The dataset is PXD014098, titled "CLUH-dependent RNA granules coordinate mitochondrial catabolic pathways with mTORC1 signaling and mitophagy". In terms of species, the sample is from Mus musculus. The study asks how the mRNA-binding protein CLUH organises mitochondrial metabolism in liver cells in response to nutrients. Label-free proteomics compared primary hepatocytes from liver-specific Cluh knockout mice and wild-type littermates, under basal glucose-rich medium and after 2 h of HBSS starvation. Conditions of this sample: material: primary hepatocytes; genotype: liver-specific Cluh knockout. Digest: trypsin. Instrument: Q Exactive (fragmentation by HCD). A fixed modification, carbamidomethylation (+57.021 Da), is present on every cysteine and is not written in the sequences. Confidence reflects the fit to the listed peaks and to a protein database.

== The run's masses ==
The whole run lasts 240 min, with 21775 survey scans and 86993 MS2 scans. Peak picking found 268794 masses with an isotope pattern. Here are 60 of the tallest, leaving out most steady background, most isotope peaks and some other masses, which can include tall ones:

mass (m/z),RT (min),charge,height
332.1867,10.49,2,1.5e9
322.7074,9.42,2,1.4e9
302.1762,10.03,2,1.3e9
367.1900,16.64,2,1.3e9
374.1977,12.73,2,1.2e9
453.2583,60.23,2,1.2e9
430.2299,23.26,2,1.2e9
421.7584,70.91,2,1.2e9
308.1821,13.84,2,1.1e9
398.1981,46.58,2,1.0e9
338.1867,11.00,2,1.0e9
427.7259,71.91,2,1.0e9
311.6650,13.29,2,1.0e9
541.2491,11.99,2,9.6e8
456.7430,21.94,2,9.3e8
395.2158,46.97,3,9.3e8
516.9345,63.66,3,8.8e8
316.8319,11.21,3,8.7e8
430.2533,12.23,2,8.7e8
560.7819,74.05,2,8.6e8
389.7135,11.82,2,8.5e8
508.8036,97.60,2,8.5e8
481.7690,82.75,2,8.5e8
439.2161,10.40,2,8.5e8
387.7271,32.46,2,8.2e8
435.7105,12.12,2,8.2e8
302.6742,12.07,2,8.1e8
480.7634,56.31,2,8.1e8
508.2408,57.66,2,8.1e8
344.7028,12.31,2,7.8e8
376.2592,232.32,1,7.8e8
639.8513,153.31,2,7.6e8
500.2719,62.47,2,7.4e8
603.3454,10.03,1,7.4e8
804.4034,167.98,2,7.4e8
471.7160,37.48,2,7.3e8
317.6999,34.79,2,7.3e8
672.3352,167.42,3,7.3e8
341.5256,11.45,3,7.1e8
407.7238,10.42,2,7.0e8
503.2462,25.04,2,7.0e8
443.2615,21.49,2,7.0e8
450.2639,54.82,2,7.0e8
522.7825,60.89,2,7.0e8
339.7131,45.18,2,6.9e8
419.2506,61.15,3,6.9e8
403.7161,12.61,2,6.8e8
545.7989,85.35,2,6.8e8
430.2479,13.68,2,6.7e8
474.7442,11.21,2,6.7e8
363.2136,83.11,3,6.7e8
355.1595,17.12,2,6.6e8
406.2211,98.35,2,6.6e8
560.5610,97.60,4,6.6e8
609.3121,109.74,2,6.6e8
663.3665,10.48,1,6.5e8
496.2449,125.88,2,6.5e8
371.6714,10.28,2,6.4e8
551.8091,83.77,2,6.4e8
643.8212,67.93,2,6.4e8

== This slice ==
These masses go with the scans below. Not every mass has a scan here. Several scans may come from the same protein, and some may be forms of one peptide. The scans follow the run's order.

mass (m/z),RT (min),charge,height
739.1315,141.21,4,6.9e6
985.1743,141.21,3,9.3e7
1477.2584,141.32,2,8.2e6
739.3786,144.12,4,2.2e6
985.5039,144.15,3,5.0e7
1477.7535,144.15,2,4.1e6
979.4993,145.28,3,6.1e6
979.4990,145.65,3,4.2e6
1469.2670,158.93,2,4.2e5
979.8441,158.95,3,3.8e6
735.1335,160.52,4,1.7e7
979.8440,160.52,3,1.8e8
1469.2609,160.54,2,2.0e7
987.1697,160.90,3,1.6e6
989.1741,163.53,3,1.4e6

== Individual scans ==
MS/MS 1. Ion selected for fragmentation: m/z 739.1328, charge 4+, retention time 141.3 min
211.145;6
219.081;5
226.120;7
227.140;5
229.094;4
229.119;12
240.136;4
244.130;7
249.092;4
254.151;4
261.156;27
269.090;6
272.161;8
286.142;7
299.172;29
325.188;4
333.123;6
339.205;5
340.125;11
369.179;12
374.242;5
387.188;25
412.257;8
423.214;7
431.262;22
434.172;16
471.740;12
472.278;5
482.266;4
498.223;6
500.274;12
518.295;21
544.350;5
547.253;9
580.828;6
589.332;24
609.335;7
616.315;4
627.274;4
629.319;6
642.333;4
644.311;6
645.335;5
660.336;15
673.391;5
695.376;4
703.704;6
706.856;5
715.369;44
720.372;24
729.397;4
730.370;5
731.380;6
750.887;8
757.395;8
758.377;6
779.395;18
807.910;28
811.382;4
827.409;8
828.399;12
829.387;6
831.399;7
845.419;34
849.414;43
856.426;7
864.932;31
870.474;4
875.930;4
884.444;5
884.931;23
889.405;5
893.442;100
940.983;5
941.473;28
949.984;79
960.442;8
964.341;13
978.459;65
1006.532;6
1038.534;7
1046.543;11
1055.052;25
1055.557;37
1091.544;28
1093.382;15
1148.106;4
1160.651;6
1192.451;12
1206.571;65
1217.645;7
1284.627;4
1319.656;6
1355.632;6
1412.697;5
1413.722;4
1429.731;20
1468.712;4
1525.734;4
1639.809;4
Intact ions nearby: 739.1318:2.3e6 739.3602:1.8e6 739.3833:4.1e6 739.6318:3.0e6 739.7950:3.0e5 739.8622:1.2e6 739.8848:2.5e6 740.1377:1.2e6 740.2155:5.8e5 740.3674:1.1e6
Peak identities: 211.145 -> int(PI), 219.081 -> int(M[Oxidation]A), 226.120 -> int(GAP), 229.094 -> int(GNG), 244.130 -> y(2)-NH3+, 249.092 -> int(TM[Oxidation]), 261.156 -> y(2)+, 299.172 -> b(3)+, 325.188 -> int(NPI), 333.123 -> int(M[Oxidation]AN), 374.242 -> y(3)+, 412.257 -> b(4)+, 431.262 -> y(4)+, 434.172 -> int(TM[Oxidation]AN), 544.350 -> y(5)+, 609.335 -> y(11)++, 642.333 -> b(6)-H2O+, 660.336 -> b(6)+, 673.391 -> y(6)+, 703.704 -> y(21)+++, 706.856 -> y(13)-NH3++, 715.369 -> y(13)++, 731.380 -> b(7)+, 750.887 -> y(14)++, 779.395 -> y(15)++, 807.910 -> y(16)++, 827.409 -> b(8)-H2O+, 828.399 -> b(8)-NH3+, 845.419 -> b(8)+, 856.426 -> y(17)-NH3++, 864.932 -> y(17)++, 884.444 -> y(18)-H2O++, 884.931 -> y(18)-NH3++, 893.442 -> y(18)++, 940.983 -> y(19)-H2O++, 941.473 -> y(19)-NH3++, 949.984 -> y(19)++, 1006.532 -> y(20)++, 1038.534 -> b(10)-NH3+, 1046.543 -> y(21)-NH3++, 1055.052 -> y(21)++, 1055.557 -> b(10)+, 1217.645 -> y(11)+, 1319.656 -> y(26)-NH3++, 1412.697 -> y(13)-NH3+, 1429.731 -> y(13)+
Likeliest peptide: GQILTM[Oxidation]ANPIIGNGGAPDTTARDELGLNK
Reliability: secure, 99%
Alternatives: nothing close
Protein: Carbamoyl-phosphate synthase [ammonia], mitochondrial (Cps1, Q8C196)

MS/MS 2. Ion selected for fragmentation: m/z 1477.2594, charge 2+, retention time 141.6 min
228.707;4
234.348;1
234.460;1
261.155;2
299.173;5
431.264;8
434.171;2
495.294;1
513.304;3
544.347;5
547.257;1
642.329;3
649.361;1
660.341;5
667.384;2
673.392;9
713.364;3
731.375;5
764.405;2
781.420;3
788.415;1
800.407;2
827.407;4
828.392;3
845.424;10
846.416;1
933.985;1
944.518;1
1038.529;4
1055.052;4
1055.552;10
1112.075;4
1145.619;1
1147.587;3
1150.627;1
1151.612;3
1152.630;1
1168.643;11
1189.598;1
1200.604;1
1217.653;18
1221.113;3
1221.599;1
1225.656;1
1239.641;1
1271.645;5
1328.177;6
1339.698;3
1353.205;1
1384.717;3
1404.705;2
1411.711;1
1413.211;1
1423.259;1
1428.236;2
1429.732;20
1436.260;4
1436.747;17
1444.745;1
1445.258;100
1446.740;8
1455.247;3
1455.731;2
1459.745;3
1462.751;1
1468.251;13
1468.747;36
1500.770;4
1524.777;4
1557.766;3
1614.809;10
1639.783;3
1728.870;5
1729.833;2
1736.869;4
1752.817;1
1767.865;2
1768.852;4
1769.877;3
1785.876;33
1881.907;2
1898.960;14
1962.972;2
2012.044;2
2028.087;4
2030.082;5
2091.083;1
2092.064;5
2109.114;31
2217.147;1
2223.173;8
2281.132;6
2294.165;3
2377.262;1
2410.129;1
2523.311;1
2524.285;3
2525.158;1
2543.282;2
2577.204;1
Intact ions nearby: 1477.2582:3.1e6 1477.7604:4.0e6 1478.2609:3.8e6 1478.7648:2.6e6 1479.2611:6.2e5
Same neutral mass as scan 1, at another charge and at about the same time. Recurring here: scan 1's b(10)+, y(2)+, y(4)+, y(5)+, y(6)+, y(11)+, y(13)+ and y(21)++.
Peak identities: 261.155 -> y(2)+, 299.173 -> b(3)+, 431.264 -> y(4)+, 434.171 -> int(TM[Oxidation]AN), 495.294 -> b(5)-H2O+, 513.304 -> b(5)+, 544.347 -> y(5)+, 642.329 -> b(6)-H2O+, 660.341 -> b(6)+, 667.384 -> b(7)-CH4SO+, 673.392 -> y(6)+, 713.364 -> b(7)-H2O+, 731.375 -> b(7)+, 781.420 -> b(8)-CH4SO+, 788.415 -> y(7)+, 827.407 -> b(8)-H2O+, 828.392 -> b(8)-NH3+, 845.424 -> b(8)+, 944.518 -> y(8)+, 1038.529 -> b(10)-NH3+, 1055.052 -> y(21)++, 1055.552 -> b(10)+, 1112.075 -> y(22)++, 1147.587 -> y(23)++, 1150.627 -> b(11)-H2O+, 1151.612 -> b(11)-NH3+, 1168.643 -> b(11)+, 1217.653 -> y(11)+, 1221.113 -> y(24)++, 1225.656 -> b(12)+, 1239.641 -> y(25)-CH4SO++, 1271.645 -> y(25)++, 1328.177 -> y(26)++, 1339.698 -> b(13)+, 1384.717 -> y(27)++, 1411.711 -> y(13)-H2O+, 1429.732 -> y(13)+, 1445.258 -> precursor-CH4SO++, 1468.251 -> precursor-H2O++, 1468.747 -> precursor-NH3++, 1500.770 -> y(14)+, 1524.777 -> b(16)+, 1614.809 -> y(16)+, 1728.870 -> y(17)+, 1736.869 -> b(18)+, 1767.865 -> y(18)-H2O+, 1768.852 -> y(18)-NH3+, 1785.876 -> y(18)+, 1898.960 -> y(19)+, 2012.044 -> y(20)+, 2091.083 -> y(21)-H2O+, 2092.064 -> y(21)-NH3+, 2109.114 -> y(21)+, 2281.132 -> b(23)+, 2294.165 -> y(23)+
Likeliest peptide: GQILTM[Oxidation]ANPIIGNGGAPDTTARDELGLNK
Reliability: secure, 99%
Alternatives: nothing close
Protein: Carbamoyl-phosphate synthase [ammonia], mitochondrial (Cps1, Q8C196)

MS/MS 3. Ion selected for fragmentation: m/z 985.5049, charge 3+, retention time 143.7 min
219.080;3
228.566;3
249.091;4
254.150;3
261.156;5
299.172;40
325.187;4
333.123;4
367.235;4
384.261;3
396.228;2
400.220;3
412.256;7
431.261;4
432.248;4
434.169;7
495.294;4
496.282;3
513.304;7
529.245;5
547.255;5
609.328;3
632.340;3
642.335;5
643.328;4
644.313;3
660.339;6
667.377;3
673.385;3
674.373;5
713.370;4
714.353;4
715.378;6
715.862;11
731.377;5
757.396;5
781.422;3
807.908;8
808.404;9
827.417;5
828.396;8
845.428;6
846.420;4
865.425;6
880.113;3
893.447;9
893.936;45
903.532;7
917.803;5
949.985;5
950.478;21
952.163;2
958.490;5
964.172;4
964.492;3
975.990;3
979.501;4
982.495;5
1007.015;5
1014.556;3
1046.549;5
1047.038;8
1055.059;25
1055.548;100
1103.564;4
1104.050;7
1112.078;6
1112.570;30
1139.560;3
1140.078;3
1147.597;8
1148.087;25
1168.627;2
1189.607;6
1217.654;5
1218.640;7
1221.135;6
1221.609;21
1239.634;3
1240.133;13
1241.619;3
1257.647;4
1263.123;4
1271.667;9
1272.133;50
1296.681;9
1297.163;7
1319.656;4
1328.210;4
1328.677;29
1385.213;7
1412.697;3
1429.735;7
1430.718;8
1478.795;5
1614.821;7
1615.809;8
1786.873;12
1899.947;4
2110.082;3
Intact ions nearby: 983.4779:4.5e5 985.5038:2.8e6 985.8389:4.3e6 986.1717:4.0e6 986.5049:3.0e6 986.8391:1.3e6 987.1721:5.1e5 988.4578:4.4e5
Compared with scan 2, this peptide measures about 0.99 Da heavier. Recurring here: that scan's b(10)+, b(11)+, y(2)+, y(4)+, y(6)+, y(11)+, y(13)+ and y(16)+. Shifted by that mass, divided by the ion's charge: that scan's y(18)+ to 1786.873, y(19)+ to 1899.947, y(21)+ to 2110.082, y(22)++ to 1112.570, y(23)++ to 1148.087.
Peak identities: 219.080 -> int(M[Oxidation]A), 249.091 -> int(TM[Oxidation]), 261.156 -> y(2)+, 299.172 -> b(3)+, 325.187 -> int(NPI), 333.123 -> int(M[Oxidation]AN), 384.261 -> a(4)+, 396.228 -> int(ANPI), 412.256 -> b(4)+, 431.261 -> y(4)+, 434.169 -> int(TM[Oxidation]AN), 495.294 -> b(5)-H2O+, 496.282 -> b(5)-NH3+, 513.304 -> b(5)+, 609.328 -> y(11)++, 642.335 -> b(6)-H2O+, 660.339 -> b(6)+, 667.377 -> b(7)-CH4SO+, 673.385 -> y(6)+, 713.370 -> b(7)-H2O+, 714.353 -> b(7)-NH3+, 715.378 -> y(13)++, 731.377 -> b(7)+, 781.422 -> b(8)-CH4SO+, 807.908 -> y(16)++, 808.404 -> y(16)++ isotope, 827.417 -> b(8)-H2O+, 828.396 -> b(8)-NH3+, 845.428 -> b(8)+, 865.425 -> y(17)++, 893.936 -> y(18)++, 950.478 -> y(19)++, 964.172 -> precursor-CH4SO+++, 979.501 -> precursor-H2O+++, 1007.015 -> y(20)++, 1046.549 -> y(21)-H2O++, 1047.038 -> y(21)-NH3++, 1055.548 -> b(10)+, 1103.564 -> y(22)-H2O++, 1104.050 -> y(22)-NH3++, 1112.570 -> y(22)++, 1139.560 -> y(23)-NH3++, 1148.087 -> y(23)++, 1168.627 -> b(11)+, 1189.607 -> y(24)-CH4SO++, 1217.654 -> y(11)+, 1221.609 -> y(24)++, 1240.133 -> y(25)-CH4SO++, 1263.123 -> y(25)-H2O++, 1272.133 -> y(25)++, 1319.656 -> y(26)-H2O++, 1328.677 -> y(26)++, 1385.213 -> y(27)++, 1412.697 -> y(13)-NH3+, 1429.735 -> y(13)+, 1614.821 -> y(16)+, 1786.873 -> y(18)+, 1899.947 -> y(19)+, 2110.082 -> y(21)+
Likeliest peptide: GQILTM[Oxidation]ANPIIGN[Deamidated]GGAPDTTARDELGLNK
Reliability: probable, 90%
Alternatives: nothing close
Protein: Carbamoyl-phosphate synthase [ammonia], mitochondrial (Cps1, Q8C196)

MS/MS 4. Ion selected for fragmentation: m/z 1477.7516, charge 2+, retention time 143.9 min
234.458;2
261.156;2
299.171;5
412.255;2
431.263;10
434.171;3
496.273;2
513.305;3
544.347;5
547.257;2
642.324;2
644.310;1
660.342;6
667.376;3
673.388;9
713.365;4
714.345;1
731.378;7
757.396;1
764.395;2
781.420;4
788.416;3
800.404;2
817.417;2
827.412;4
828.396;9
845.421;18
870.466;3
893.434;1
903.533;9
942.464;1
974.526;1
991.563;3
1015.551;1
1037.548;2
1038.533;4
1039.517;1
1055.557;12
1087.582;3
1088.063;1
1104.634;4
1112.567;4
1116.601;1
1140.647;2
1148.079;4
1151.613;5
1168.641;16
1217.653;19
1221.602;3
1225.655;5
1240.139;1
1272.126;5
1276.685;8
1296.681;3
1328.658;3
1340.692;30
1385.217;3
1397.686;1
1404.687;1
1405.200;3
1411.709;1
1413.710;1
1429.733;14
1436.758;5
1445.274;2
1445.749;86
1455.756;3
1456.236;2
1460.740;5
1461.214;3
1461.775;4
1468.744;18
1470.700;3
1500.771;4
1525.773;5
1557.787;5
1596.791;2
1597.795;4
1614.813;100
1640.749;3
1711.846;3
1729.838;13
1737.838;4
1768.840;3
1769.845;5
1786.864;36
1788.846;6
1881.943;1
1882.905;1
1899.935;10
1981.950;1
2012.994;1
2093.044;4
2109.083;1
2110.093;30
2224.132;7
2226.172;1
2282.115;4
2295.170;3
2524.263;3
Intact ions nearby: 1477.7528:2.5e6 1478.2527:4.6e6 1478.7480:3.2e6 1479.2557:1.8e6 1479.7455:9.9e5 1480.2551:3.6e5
The same neutral mass as scan 3, at another charge and at about the same time. The peaks in common include scan 3's y(19)+, y(21)+, y(22)++, y(23)++, y(24)++, y(25)++, y(26)++ and y(27)++.
Peak identities: 261.156 -> y(2)+, 299.171 -> b(3)+, 412.255 -> b(4)+, 431.263 -> y(4)+, 434.171 -> int(TM[Oxidation]AN), 496.273 -> b(5)-NH3+, 513.305 -> b(5)+, 544.347 -> y(5)+, 642.324 -> b(6)-H2O+, 660.342 -> b(6)+, 667.376 -> b(7)-CH4SO+, 673.388 -> y(6)+, 713.365 -> b(7)-H2O+, 714.345 -> b(7)-NH3+, 731.378 -> b(7)+, 781.420 -> b(8)-CH4SO+, 788.416 -> y(7)+, 827.412 -> b(8)-H2O+, 828.396 -> b(8)-NH3+, 845.421 -> b(8)+, 942.464 -> b(9)+, 991.563 -> b(10)-CH4SO+, 1015.551 -> y(9)+, 1037.548 -> b(10)-H2O+, 1038.533 -> b(10)-NH3+, 1055.557 -> b(10)+, 1112.567 -> y(22)++, 1116.601 -> y(10)+, 1140.647 -> a(11)+, 1148.079 -> y(23)++, 1151.613 -> b(11)-NH3+, 1168.641 -> b(11)+, 1217.653 -> y(11)+, 1221.602 -> y(24)++, 1225.655 -> b(12)+, 1272.126 -> y(25)++, 1276.685 -> b(13)-CH4SO+, 1328.658 -> y(26)++, 1340.692 -> b(13)+, 1385.217 -> y(27)++, 1404.687 -> b(28)++, 1405.200 -> b(28)++ isotope, 1411.709 -> y(13)-H2O+, 1429.733 -> y(13)+, 1445.749 -> precursor-CH4SO++, 1461.775 -> b(16)-CH4SO+, 1468.744 -> precursor-H2O++, 1500.771 -> y(14)+, 1525.773 -> b(16)+, 1557.787 -> y(15)+, 1596.791 -> y(16)-H2O+, 1597.795 -> y(16)-NH3+, 1614.813 -> y(16)+, 1711.846 -> y(17)-H2O+, 1729.838 -> y(17)+, 1737.838 -> b(18)+, 1768.840 -> y(18)-H2O+, 1769.845 -> y(18)-NH3+, 1786.864 -> y(18)+, 1881.943 -> y(19)-H2O+, 1882.905 -> y(19)-NH3+, 1899.935 -> y(19)+, 2093.044 -> y(21)-NH3+, 2110.093 -> y(21)+, 2224.132 -> y(22)+, 2282.115 -> b(23)+, 2295.170 -> y(23)+, 2524.263 -> b(25)+
Likeliest peptide: GQILTM[Oxidation]ANPIIGN[Deamidated]GGAPDTTARDELGLNK
Reliability: secure, 99%
Alternatives: nothing close
Protein: Carbamoyl-phosphate synthase [ammonia], mitochondrial (Cps1, Q8C196)

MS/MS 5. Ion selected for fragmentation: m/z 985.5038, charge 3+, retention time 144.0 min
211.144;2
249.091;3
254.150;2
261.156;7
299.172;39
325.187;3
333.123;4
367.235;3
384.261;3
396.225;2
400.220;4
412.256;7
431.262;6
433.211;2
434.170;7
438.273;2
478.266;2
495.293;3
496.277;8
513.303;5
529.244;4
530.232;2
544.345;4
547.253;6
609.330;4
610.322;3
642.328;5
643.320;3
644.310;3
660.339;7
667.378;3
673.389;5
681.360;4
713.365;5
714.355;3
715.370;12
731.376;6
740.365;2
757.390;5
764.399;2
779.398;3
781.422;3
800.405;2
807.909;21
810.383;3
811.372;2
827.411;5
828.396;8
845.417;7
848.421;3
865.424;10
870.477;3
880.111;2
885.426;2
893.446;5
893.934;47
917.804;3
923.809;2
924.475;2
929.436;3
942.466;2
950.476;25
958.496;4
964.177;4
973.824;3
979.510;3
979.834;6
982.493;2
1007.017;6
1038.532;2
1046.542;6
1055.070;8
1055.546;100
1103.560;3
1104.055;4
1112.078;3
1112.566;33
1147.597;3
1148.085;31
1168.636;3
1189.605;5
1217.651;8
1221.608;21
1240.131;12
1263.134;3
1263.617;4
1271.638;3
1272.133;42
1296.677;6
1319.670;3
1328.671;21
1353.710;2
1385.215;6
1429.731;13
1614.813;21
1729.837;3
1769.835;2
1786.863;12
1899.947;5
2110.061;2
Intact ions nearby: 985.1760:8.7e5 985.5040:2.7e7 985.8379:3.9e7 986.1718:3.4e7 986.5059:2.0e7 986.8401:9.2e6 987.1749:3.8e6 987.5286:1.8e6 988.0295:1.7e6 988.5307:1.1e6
The same neutral mass as scan 4, at another charge and at about the same time. Recurring here: that scan's y(18)+, y(19)+, y(22)++, y(23)++, y(24)++, y(25)++, y(26)++ and y(27)++.
Peak identities: 211.144 -> int(PI), 249.091 -> int(TM[Oxidation]), 261.156 -> y(2)+, 299.172 -> b(3)+, 325.187 -> int(NPI), 333.123 -> int(M[Oxidation]AN), 384.261 -> a(4)+, 396.225 -> int(ANPI), 412.256 -> b(4)+, 431.262 -> y(4)+, 433.211 -> int(LTM[Oxidation]A), 434.170 -> int(TM[Oxidation]AN), 438.273 -> int(NPII), 495.293 -> b(5)-H2O+, 496.277 -> b(5)-NH3+, 513.303 -> b(5)+, 544.345 -> y(5)+, 609.330 -> y(11)++, 642.328 -> b(6)-H2O+, 660.339 -> b(6)+, 667.378 -> b(7)-CH4SO+, 673.389 -> y(6)+, 713.365 -> b(7)-H2O+, 714.355 -> b(7)-NH3+, 715.370 -> y(13)++, 731.376 -> b(7)+, 779.398 -> y(15)++, 781.422 -> b(8)-CH4SO+, 807.909 -> y(16)++, 827.411 -> b(8)-H2O+, 828.396 -> b(8)-NH3+, 845.417 -> b(8)+, 865.424 -> y(17)++, 885.426 -> y(18)-NH3++, 893.934 -> y(18)++, 923.809 -> y(27)+++, 942.466 -> b(9)+, 950.476 -> y(19)++, 964.177 -> precursor-CH4SO+++, 979.834 -> precursor-NH3+++, 1007.017 -> y(20)++, 1038.532 -> b(10)-NH3+, 1046.542 -> y(21)-H2O++, 1103.560 -> y(22)-H2O++, 1104.055 -> y(22)-NH3++, 1112.566 -> y(22)++, 1148.085 -> y(23)++, 1168.636 -> b(11)+, 1189.605 -> y(24)-CH4SO++, 1217.651 -> y(11)+, 1221.608 -> y(24)++, 1240.131 -> y(25)-CH4SO++, 1263.617 -> y(25)-NH3++, 1272.133 -> y(25)++, 1296.677 -> y(26)-CH4SO++, 1319.670 -> y(26)-H2O++, 1328.671 -> y(26)++, 1385.215 -> y(27)++, 1429.731 -> y(13)+, 1614.813 -> y(16)+, 1729.837 -> y(17)+, 1769.835 -> y(18)-NH3+, 1786.863 -> y(18)+, 1899.947 -> y(19)+
Likeliest peptide: GQILTM[Oxidation]ANPIIGN[Deamidated]GGAPDTTARDELGLNK
Reliability: secure, 99%
Alternatives: nothing close
Protein: Carbamoyl-phosphate synthase [ammonia], mitochondrial (Cps1, Q8C196)

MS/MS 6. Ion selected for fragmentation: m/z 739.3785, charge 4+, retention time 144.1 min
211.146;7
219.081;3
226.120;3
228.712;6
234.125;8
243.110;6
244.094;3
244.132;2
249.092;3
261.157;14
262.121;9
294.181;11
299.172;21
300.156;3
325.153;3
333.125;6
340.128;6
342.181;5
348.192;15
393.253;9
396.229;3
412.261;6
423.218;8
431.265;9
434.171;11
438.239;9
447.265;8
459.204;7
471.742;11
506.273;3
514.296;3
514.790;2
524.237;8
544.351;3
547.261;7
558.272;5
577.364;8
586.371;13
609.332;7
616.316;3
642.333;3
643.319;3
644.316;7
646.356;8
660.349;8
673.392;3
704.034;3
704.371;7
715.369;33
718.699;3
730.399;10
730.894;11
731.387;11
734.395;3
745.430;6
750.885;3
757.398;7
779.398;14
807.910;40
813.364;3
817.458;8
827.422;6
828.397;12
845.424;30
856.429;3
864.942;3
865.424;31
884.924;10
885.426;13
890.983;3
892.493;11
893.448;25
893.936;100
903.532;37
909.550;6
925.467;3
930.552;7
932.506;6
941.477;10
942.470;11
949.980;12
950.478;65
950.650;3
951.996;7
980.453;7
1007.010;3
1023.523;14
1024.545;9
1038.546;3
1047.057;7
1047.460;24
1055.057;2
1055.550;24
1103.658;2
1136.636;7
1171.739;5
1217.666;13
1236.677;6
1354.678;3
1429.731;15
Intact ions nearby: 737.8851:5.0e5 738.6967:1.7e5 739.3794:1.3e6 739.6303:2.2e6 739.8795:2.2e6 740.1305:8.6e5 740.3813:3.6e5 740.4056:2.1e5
Same neutral mass as scan 4, at another charge and at about the same time. Shared peaks include that scan's b(9)+, b(10)+, y(2)+, y(4)+, y(5)+, y(6)+, y(11)+ and y(13)+.
Peak identities: 211.146 -> int(PI), 219.081 -> int(M[Oxidation]A), 226.120 -> int(GAP), 244.132 -> y(2)-NH3+, 249.092 -> int(TM[Oxidation]), 261.157 -> y(2)+, 299.172 -> b(3)+, 300.156 -> int(ELG), 333.125 -> int(M[Oxidation]AN), 396.229 -> int(ANPI), 412.261 -> b(4)+, 431.265 -> y(4)+, 434.171 -> int(TM[Oxidation]AN), 544.351 -> y(5)+, 609.332 -> y(11)++, 642.333 -> b(6)-H2O+, 643.319 -> b(6)-NH3+, 660.349 -> b(6)+, 673.392 -> y(6)+, 704.034 -> y(21)+++, 704.371 -> y(21)+++ isotope, 715.369 -> y(13)++, 731.387 -> b(7)+, 750.885 -> y(14)++, 779.398 -> y(15)++, 807.910 -> y(16)++, 827.422 -> b(8)-H2O+, 828.397 -> b(8)-NH3+, 845.424 -> b(8)+, 856.429 -> y(17)-H2O++, 865.424 -> y(17)++, 884.924 -> y(18)-H2O++, 885.426 -> y(18)-NH3++, 893.936 -> y(18)++, 941.477 -> y(19)-H2O++, 942.470 -> b(9)+, 950.478 -> y(19)++, 1007.010 -> y(20)++, 1038.546 -> b(10)-NH3+, 1055.550 -> b(10)+, 1217.666 -> y(11)+, 1429.731 -> y(13)+
Likeliest peptide: GQILTM[Oxidation]ANPIIGN[Deamidated]GGAPDTTARDELGLNK
Reliability: secure, 98%
Alternatives: nothing close
Protein: Carbamoyl-phosphate synthase [ammonia], mitochondrial (Cps1, Q8C196)

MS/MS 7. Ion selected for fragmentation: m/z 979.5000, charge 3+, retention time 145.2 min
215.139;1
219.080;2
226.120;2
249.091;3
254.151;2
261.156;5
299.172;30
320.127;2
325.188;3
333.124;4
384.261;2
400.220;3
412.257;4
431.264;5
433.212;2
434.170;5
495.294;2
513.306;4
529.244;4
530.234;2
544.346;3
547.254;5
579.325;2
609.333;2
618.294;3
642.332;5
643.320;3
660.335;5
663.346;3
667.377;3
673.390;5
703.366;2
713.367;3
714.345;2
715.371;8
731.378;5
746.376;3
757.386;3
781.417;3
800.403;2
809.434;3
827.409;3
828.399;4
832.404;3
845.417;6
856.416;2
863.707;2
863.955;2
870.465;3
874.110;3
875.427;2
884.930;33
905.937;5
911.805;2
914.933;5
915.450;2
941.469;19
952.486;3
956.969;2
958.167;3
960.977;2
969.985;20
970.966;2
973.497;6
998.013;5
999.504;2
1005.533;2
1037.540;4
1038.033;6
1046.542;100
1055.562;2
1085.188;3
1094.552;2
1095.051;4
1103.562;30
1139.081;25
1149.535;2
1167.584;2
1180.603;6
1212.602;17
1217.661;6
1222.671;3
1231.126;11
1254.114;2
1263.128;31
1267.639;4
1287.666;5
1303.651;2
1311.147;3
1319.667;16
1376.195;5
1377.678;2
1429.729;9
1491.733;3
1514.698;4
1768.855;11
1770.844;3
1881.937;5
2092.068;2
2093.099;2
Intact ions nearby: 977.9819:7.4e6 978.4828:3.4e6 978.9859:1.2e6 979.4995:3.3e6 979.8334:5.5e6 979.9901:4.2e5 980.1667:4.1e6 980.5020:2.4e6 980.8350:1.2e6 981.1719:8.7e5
Against scan 1, the neutral mass is about 17.02 Da lighter. Shared peaks include that scan's y(2)+, y(4)+, y(5)+, y(6)+, y(11)+, y(11)++, y(13)+ and y(13)++. Shifted by that mass, divided by the ion's charge: that scan's y(17)++ to 856.416, y(18)++ to 884.930, y(19)++ to 941.469, y(20)++ to 998.013, y(21)++ to 1046.542.
Peak identities: 215.139 -> int(LT), 219.080 -> int(M[Oxidation]A), 226.120 -> int(GAP), 249.091 -> int(TM[Oxidation]), 261.156 -> y(2)+, 299.172 -> b(3)+, 320.127 -> int(TM[Oxidation]A), 325.188 -> int(NPI), 333.124 -> int(M[Oxidation]AN), 384.261 -> a(4)+, 412.257 -> b(4)+, 431.264 -> y(4)+, 433.212 -> int(LTM[Oxidation]A), 434.170 -> int(TM[Oxidation]AN), 495.294 -> b(5)-H2O+, 513.306 -> b(5)+, 544.346 -> y(5)+, 609.333 -> y(11)++, 642.332 -> b(6)-H2O+, 643.320 -> b(6)-NH3+, 660.335 -> b(6)+, 667.377 -> b(7)-CH4SO+, 673.390 -> y(6)+, 713.367 -> b(7)-H2O+, 714.345 -> b(7)-NH3+, 715.371 -> y(13)++, 731.378 -> b(7)+, 781.417 -> b(8)-CH4SO+, 827.409 -> b(8)-H2O+, 828.399 -> b(8)-NH3+, 845.417 -> b(8)+, 856.416 -> y(17)++, 884.930 -> y(18)++, 941.469 -> y(19)++, 958.167 -> precursor-CH4SO+++, 973.497 -> precursor-H2O+++, 998.013 -> y(20)++, 1037.540 -> b(10)-H2O+, 1038.033 -> y(21)-NH3++, 1046.542 -> y(21)++, 1055.562 -> b(10)+, 1094.552 -> y(22)-H2O++, 1095.051 -> y(22)-NH3++, 1103.562 -> y(22)++, 1139.081 -> y(23)++, 1180.603 -> y(24)-CH4SO++, 1212.602 -> y(24)++, 1217.661 -> y(11)+, 1231.126 -> y(25)-CH4SO++, 1254.114 -> y(25)-H2O++, 1263.128 -> y(25)++, 1287.666 -> y(26)-CH4SO++, 1311.147 -> y(26)-NH3++, 1319.667 -> y(26)++, 1376.195 -> y(27)++, 1429.729 -> y(13)+, 1768.855 -> y(18)+, 1881.937 -> y(19)+, 2092.068 -> y(21)+
Likeliest peptide: GQILTM[Oxidation]ANPIIGN[Ammonia-loss]GGAPDTTARDELGLNK
Reliability: favoured, 70%
Alternatives: nothing close
Protein: Carbamoyl-phosphate synthase [ammonia], mitochondrial (Cps1, Q8C196), if the peptide is right

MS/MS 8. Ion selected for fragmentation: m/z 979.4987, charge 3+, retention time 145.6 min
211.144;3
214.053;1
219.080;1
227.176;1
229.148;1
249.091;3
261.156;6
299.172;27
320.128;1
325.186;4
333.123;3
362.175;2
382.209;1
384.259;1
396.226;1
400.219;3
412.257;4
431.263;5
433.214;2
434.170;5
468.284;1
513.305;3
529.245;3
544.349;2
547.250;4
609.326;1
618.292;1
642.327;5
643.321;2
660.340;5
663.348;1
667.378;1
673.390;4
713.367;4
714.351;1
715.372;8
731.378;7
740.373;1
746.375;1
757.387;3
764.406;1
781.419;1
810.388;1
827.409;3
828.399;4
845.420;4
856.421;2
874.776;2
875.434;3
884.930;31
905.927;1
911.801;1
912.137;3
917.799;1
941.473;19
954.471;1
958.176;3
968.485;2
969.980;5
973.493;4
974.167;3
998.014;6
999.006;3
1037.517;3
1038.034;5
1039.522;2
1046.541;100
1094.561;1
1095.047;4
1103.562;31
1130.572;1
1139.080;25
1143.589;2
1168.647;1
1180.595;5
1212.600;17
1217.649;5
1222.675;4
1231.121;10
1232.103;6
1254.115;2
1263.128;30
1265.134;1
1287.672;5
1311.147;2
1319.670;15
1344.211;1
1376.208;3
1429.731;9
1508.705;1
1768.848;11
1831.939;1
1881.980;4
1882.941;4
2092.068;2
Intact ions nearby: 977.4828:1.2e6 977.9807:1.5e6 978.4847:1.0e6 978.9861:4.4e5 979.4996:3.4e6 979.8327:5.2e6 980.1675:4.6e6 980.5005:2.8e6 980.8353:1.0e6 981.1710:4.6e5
Against scan 1, the neutral mass is about 17.03 Da lighter. Shared peaks include that scan's y(2)+, y(4)+, y(5)+, y(6)+, y(11)+, y(11)++, y(13)+ and y(13)++. Moved by the same mass, divided by the ion's charge: that scan's y(17)++ to 856.421, y(18)++ to 884.930, y(19)++ to 941.473, y(20)++ to 998.014, y(21)++ to 1046.541.
Peak identities: 211.144 -> int(PI), 219.080 -> int(M[Oxidation]A), 227.176 -> int(IL), 249.091 -> int(TM[Oxidation]), 261.156 -> y(2)+, 299.172 -> b(3)+, 320.128 -> int(TM[Oxidation]A), 325.186 -> int(NPI), 333.123 -> int(M[Oxidation]AN), 362.175 -> int(LTM[Oxidation]), 384.259 -> a(4)+, 396.226 -> int(ANPI), 412.257 -> b(4)+, 431.263 -> y(4)+, 433.214 -> int(LTM[Oxidation]A), 434.170 -> int(TM[Oxidation]AN), 513.305 -> b(5)+, 544.349 -> y(5)+, 609.326 -> y(11)++, 642.327 -> b(6)-H2O+, 660.340 -> b(6)+, 667.378 -> b(7)-CH4SO+, 673.390 -> y(6)+, 713.367 -> b(7)-H2O+, 714.351 -> b(7)-NH3+, 715.372 -> y(13)++, 731.378 -> b(7)+, 781.419 -> b(8)-CH4SO+, 827.409 -> b(8)-H2O+, 828.399 -> b(8)-NH3+, 845.420 -> b(8)+, 856.421 -> y(17)++, 884.930 -> y(18)++, 941.473 -> y(19)++, 973.493 -> precursor-H2O+++, 998.014 -> y(20)++, 1038.034 -> y(21)-NH3++, 1046.541 -> y(21)++, 1094.561 -> y(22)-H2O++, 1095.047 -> y(22)-NH3++, 1103.562 -> y(22)++, 1130.572 -> y(23)-NH3++, 1139.080 -> y(23)++, 1168.647 -> b(11)+, 1180.595 -> y(24)-CH4SO++, 1212.600 -> y(24)++, 1217.649 -> y(11)+, 1231.121 -> y(25)-CH4SO++, 1254.115 -> y(25)-H2O++, 1263.128 -> y(25)++, 1287.672 -> y(26)-CH4SO++, 1311.147 -> y(26)-NH3++, 1319.670 -> y(26)++, 1344.211 -> y(27)-CH4SO++, 1376.208 -> y(27)++, 1429.731 -> y(13)+, 1768.848 -> y(18)+, 2092.068 -> y(21)+
Likeliest peptide: GQILTM[Oxidation]ANPIIGN[Ammonia-loss]GGAPDTTARDELGLNK
Reliability: favoured, 70%
Alternatives: nothing close
Protein: Carbamoyl-phosphate synthase [ammonia], mitochondrial (Cps1, Q8C196), if the peptide is right

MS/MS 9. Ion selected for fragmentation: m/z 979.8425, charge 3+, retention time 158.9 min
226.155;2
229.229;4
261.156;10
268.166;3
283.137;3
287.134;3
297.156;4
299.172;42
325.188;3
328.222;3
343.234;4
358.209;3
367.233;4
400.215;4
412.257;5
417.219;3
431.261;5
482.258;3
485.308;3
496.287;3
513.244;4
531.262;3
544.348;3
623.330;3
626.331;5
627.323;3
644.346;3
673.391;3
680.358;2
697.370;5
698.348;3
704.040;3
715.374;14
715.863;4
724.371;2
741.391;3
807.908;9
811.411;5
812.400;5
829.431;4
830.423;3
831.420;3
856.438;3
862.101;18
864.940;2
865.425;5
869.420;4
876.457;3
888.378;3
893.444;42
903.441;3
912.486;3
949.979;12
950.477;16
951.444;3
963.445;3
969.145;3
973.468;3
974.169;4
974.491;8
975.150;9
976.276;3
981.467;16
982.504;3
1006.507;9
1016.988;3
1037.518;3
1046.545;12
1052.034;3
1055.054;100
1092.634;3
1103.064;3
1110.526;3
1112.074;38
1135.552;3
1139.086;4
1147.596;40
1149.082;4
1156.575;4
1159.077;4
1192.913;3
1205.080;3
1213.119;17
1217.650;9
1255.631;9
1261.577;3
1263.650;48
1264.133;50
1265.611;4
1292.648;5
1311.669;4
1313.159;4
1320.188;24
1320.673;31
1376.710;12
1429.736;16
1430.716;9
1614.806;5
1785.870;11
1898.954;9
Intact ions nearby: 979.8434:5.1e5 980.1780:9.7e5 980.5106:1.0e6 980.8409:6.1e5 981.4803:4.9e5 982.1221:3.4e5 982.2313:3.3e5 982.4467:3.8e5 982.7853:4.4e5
Compared with scan 1, this peptide measures about 16.00 Da lighter. Shared peaks include that scan's y(6)+, y(11)+, y(13)+, y(16)++, y(17)++, y(18)++, y(19)++ and y(21)++. Shifted by that mass: scan 1's b(6)+ to 644.346, b(7)+ to 715.374, b(8)+ to 829.431.
Peak identities: 261.156 -> y(2)+, 299.172 -> b(3)+, 325.188 -> int(NPI), 328.222 -> int(ILT), 412.257 -> b(4)+, 417.219 -> int(LTMA), 431.261 -> y(4)+, 544.348 -> y(5)+, 626.331 -> b(6)-H2O+, 627.323 -> b(6)-NH3+, 644.346 -> b(6)+, 673.391 -> y(6)+, 697.370 -> b(7)-H2O+, 698.348 -> b(7)-NH3+, 715.374 -> b(7)+, 807.908 -> y(16)++, 811.411 -> b(8)-H2O+, 812.400 -> b(8)-NH3+, 829.431 -> b(8)+, 864.940 -> y(17)++, 893.444 -> y(18)++, 949.979 -> y(19)++, 950.477 -> y(19)++ isotope, 974.169 -> precursor-NH3+++, 1006.507 -> y(20)++, 1046.545 -> y(21)-NH3++, 1055.054 -> y(21)++, 1103.064 -> y(22)-H2O++, 1112.074 -> y(22)++, 1139.086 -> y(23)-NH3++, 1147.596 -> y(23)++, 1213.119 -> y(24)++, 1217.650 -> y(11)+, 1263.650 -> y(25)++, 1311.669 -> y(26)-NH3++, 1320.188 -> y(26)++, 1376.710 -> y(27)++, 1429.736 -> y(13)+, 1614.806 -> y(16)+, 1785.870 -> y(18)+, 1898.954 -> y(19)+
Likeliest peptide: GQILTMANPIIGNGGAPDTTARDELGLNK
Reliability: secure, 99%
Alternatives: nothing close
Protein: Carbamoyl-phosphate synthase [ammonia], mitochondrial (Cps1, Q8C196)

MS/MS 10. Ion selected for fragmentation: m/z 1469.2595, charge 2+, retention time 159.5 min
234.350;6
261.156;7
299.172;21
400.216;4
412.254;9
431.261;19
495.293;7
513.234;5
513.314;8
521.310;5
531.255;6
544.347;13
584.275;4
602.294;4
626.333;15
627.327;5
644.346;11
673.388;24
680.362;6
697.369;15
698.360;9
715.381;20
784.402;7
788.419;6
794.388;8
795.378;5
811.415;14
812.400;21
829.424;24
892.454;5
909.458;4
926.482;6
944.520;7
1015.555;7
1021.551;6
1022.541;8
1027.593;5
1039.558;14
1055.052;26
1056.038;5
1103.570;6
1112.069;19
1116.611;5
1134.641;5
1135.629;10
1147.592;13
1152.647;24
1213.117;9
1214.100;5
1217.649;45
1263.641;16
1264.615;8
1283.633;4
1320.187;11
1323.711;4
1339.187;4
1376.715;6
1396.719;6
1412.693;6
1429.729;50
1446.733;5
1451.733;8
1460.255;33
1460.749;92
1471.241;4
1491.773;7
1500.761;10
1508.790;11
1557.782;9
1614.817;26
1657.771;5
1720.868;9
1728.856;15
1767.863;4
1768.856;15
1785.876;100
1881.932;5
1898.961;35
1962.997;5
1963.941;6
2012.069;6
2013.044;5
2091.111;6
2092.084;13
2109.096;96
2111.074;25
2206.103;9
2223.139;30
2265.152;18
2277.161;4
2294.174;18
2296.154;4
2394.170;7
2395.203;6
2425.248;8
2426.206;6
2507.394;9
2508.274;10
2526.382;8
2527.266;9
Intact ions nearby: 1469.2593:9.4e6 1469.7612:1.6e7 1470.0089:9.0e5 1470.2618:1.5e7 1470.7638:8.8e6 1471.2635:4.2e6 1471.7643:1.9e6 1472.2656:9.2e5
The same neutral mass as scan 9, at another charge. The peaks in common include scan 9's y(19)+, y(21)++, y(22)++, y(23)++, y(24)++, y(25)++, y(26)++ and y(27)++.
Peak identities: 261.156 -> y(2)+, 299.172 -> b(3)+, 412.254 -> b(4)+, 431.261 -> y(4)+, 495.293 -> b(5)-H2O+, 544.347 -> y(5)+, 626.333 -> b(6)-H2O+, 644.346 -> b(6)+, 673.388 -> y(6)+, 697.369 -> b(7)-H2O+, 698.360 -> b(7)-NH3+, 715.381 -> b(7)+, 788.419 -> y(7)+, 811.415 -> b(8)-H2O+, 812.400 -> b(8)-NH3+, 829.424 -> b(8)+, 909.458 -> b(9)-NH3+, 926.482 -> b(9)+, 944.520 -> y(8)+, 1015.555 -> y(9)+, 1021.551 -> b(10)-H2O+, 1022.541 -> b(10)-NH3+, 1039.558 -> b(10)+, 1055.052 -> y(21)++, 1103.570 -> y(22)-NH3++, 1112.069 -> y(22)++, 1116.611 -> y(10)+, 1134.641 -> b(11)-H2O+, 1135.629 -> b(11)-NH3+, 1147.592 -> y(23)++, 1152.647 -> b(11)+, 1213.117 -> y(24)++, 1217.649 -> y(11)+, 1263.641 -> y(25)++, 1320.187 -> y(26)++, 1323.711 -> b(13)+, 1339.187 -> b(27)++, 1376.715 -> y(27)++, 1412.693 -> y(13)-NH3+, 1429.729 -> y(13)+, 1460.255 -> precursor-H2O++, 1460.749 -> precursor-NH3++, 1491.773 -> b(16)-NH3+, 1500.761 -> y(14)+, 1508.790 -> b(16)+, 1557.782 -> y(15)+, 1614.817 -> y(16)+, 1720.868 -> b(18)+, 1728.856 -> y(17)+, 1767.863 -> y(18)-H2O+, 1768.856 -> y(18)-NH3+, 1785.876 -> y(18)+, 1881.932 -> y(19)-NH3+, 1898.961 -> y(19)+, 2092.084 -> y(21)-NH3+, 2109.096 -> y(21)+, 2206.103 -> y(22)-NH3+, 2223.139 -> y(22)+, 2265.152 -> b(23)+, 2277.161 -> y(23)-NH3+, 2294.174 -> y(23)+, 2394.170 -> b(24)+, 2508.274 -> y(25)-H2O+
Likeliest peptide: GQILTMANPIIGNGGAPDTTARDELGLNK
Reliability: secure, 99%
Alternatives: nothing close
Protein: Carbamoyl-phosphate synthase [ammonia], mitochondrial (Cps1, Q8C196)

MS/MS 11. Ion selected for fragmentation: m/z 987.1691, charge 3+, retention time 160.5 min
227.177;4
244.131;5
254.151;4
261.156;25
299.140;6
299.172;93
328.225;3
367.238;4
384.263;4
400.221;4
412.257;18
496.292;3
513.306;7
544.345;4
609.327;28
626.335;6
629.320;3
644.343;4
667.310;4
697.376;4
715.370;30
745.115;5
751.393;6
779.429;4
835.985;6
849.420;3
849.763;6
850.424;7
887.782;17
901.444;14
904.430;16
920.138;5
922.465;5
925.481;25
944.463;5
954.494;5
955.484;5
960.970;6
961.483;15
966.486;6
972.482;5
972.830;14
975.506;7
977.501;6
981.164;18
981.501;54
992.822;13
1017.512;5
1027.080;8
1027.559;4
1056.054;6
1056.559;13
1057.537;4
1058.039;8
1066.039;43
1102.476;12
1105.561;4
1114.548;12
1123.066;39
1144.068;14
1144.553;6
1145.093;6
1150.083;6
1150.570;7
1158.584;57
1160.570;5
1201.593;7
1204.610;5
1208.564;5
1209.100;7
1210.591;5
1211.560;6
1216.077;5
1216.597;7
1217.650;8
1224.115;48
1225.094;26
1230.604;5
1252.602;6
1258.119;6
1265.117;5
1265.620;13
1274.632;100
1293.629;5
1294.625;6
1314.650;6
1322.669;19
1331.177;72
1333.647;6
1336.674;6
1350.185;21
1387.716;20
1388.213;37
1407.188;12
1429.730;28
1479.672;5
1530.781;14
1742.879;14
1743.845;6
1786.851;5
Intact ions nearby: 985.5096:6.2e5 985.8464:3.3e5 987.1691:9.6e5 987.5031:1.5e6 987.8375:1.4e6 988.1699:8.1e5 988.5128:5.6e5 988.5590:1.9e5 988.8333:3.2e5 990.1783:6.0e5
Peak identities: -
Likeliest peptide: no peptide assigned

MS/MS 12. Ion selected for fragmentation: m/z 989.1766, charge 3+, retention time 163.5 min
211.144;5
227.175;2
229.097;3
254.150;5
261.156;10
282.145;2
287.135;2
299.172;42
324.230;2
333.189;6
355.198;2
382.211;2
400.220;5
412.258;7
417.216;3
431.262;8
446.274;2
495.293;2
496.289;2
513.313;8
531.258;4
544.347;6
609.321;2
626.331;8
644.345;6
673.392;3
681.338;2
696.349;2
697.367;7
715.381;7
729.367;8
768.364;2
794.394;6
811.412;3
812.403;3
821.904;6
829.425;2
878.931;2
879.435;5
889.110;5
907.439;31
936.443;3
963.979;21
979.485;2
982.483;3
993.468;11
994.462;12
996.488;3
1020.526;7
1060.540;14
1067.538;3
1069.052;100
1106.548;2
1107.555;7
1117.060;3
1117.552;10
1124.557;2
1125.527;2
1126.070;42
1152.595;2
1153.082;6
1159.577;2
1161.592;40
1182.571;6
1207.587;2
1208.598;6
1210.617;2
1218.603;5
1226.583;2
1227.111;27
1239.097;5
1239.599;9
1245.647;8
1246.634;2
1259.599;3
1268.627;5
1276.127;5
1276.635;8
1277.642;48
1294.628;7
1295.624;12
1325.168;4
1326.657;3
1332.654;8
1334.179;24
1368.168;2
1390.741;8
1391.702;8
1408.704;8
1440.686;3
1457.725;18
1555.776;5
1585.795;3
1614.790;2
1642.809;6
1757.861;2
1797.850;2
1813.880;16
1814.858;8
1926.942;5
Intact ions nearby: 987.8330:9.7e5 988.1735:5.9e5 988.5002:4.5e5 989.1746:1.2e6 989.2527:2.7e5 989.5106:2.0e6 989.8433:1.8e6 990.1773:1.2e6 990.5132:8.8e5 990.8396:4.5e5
Peak identities: 211.144 -> int(PI), 227.175 -> int(IL), 261.156 -> y(2)+, 282.145 -> b(3)-NH3+, 299.172 -> b(3)+, 324.230 -> int(PII), 412.258 -> b(4)+, 417.216 -> int(LTMA), 431.262 -> y(4)+, 495.293 -> b(5)-H2O+, 544.347 -> y(5)+, 626.331 -> b(6)-H2O+, 644.345 -> b(6)+, 673.392 -> y(6)+, 697.367 -> b(7)-H2O+, 715.381 -> b(7)+, 729.367 -> y(13)++, 811.412 -> b(8)-H2O+, 812.403 -> b(8)-NH3+, 821.904 -> y(16)++, 829.425 -> b(8)+, 878.931 -> y(17)++, 879.435 -> y(17)++ isotope, 907.439 -> y(18)++, 963.979 -> y(19)++, 1020.526 -> y(20)++, 1060.540 -> y(21)-NH3++, 1069.052 -> y(21)++, 1117.060 -> y(22)-H2O++, 1117.552 -> y(22)-NH3++, 1126.070 -> y(22)++, 1152.595 -> y(23)-H2O++, 1153.082 -> y(23)-NH3++, 1161.592 -> y(23)++, 1218.603 -> y(24)-NH3++, 1227.111 -> y(24)++, 1245.647 -> y(11)+, 1268.627 -> y(25)-H2O++, 1277.642 -> y(25)++, 1325.168 -> y(26)-H2O++, 1334.179 -> y(26)++, 1440.686 -> y(13)-NH3+, 1457.725 -> y(13)+, 1585.795 -> y(15)+, 1642.809 -> y(16)+, 1813.880 -> y(18)+, 1926.942 -> y(19)+
Likeliest peptide: GQILTMANPIIGNGGAPDT[Formyl]TARDELGLNK
Reliability: uncertain, 45%
Alternatives: GQILTMANPIIGNGGAPDTT[Formyl]ARDELGLNK [uncertain, 45%]
Protein: Carbamoyl-phosphate synthase [ammonia], mitochondrial (Cps1, Q8C196)

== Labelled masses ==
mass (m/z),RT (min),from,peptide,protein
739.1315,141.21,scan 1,GQILTM[Oxidation]ANPIIGNGGAPDTTARDELGLNK,Cps1
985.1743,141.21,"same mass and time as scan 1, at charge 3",GQILTM[Oxidation]ANPIIGNGGAPDTTARDELGLNK,Cps1
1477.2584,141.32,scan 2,GQILTM[Oxidation]ANPIIGNGGAPDTTARDELGLNK,Cps1
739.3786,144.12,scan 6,GQILTM[Oxidation]ANPIIGN[Deamidated]GGAPDTTARDELGLNK,Cps1
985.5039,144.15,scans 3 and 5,GQILTM[Oxidation]ANPIIGN[Deamidated]GGAPDTTARDELGLNK,Cps1
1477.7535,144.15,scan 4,GQILTM[Oxidation]ANPIIGN[Deamidated]GGAPDTTARDELGLNK,Cps1
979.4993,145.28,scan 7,GQILTM[Oxidation]ANPIIGN[Ammonia-loss]GGAPDTTARDELGLNK (uncertain),"Cps1, if the peptide is right"
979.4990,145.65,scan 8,GQILTM[Oxidation]ANPIIGN[Ammonia-loss]GGAPDTTARDELGLNK (uncertain),"Cps1, if the peptide is right"
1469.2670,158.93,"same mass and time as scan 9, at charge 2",GQILTMANPIIGNGGAPDTTARDELGLNK,Cps1
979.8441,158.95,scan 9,GQILTMANPIIGNGGAPDTTARDELGLNK,Cps1
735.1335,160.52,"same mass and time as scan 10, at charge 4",GQILTMANPIIGNGGAPDTTARDELGLNK,Cps1
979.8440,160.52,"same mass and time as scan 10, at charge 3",GQILTMANPIIGNGGAPDTTARDELGLNK,Cps1
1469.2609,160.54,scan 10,GQILTMANPIIGNGGAPDTTARDELGLNK,Cps1
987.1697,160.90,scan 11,unknown,-
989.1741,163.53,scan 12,GQILTMANPIIGNGGAPDT[Formyl]TARDELGLNK (site uncertain),Cps1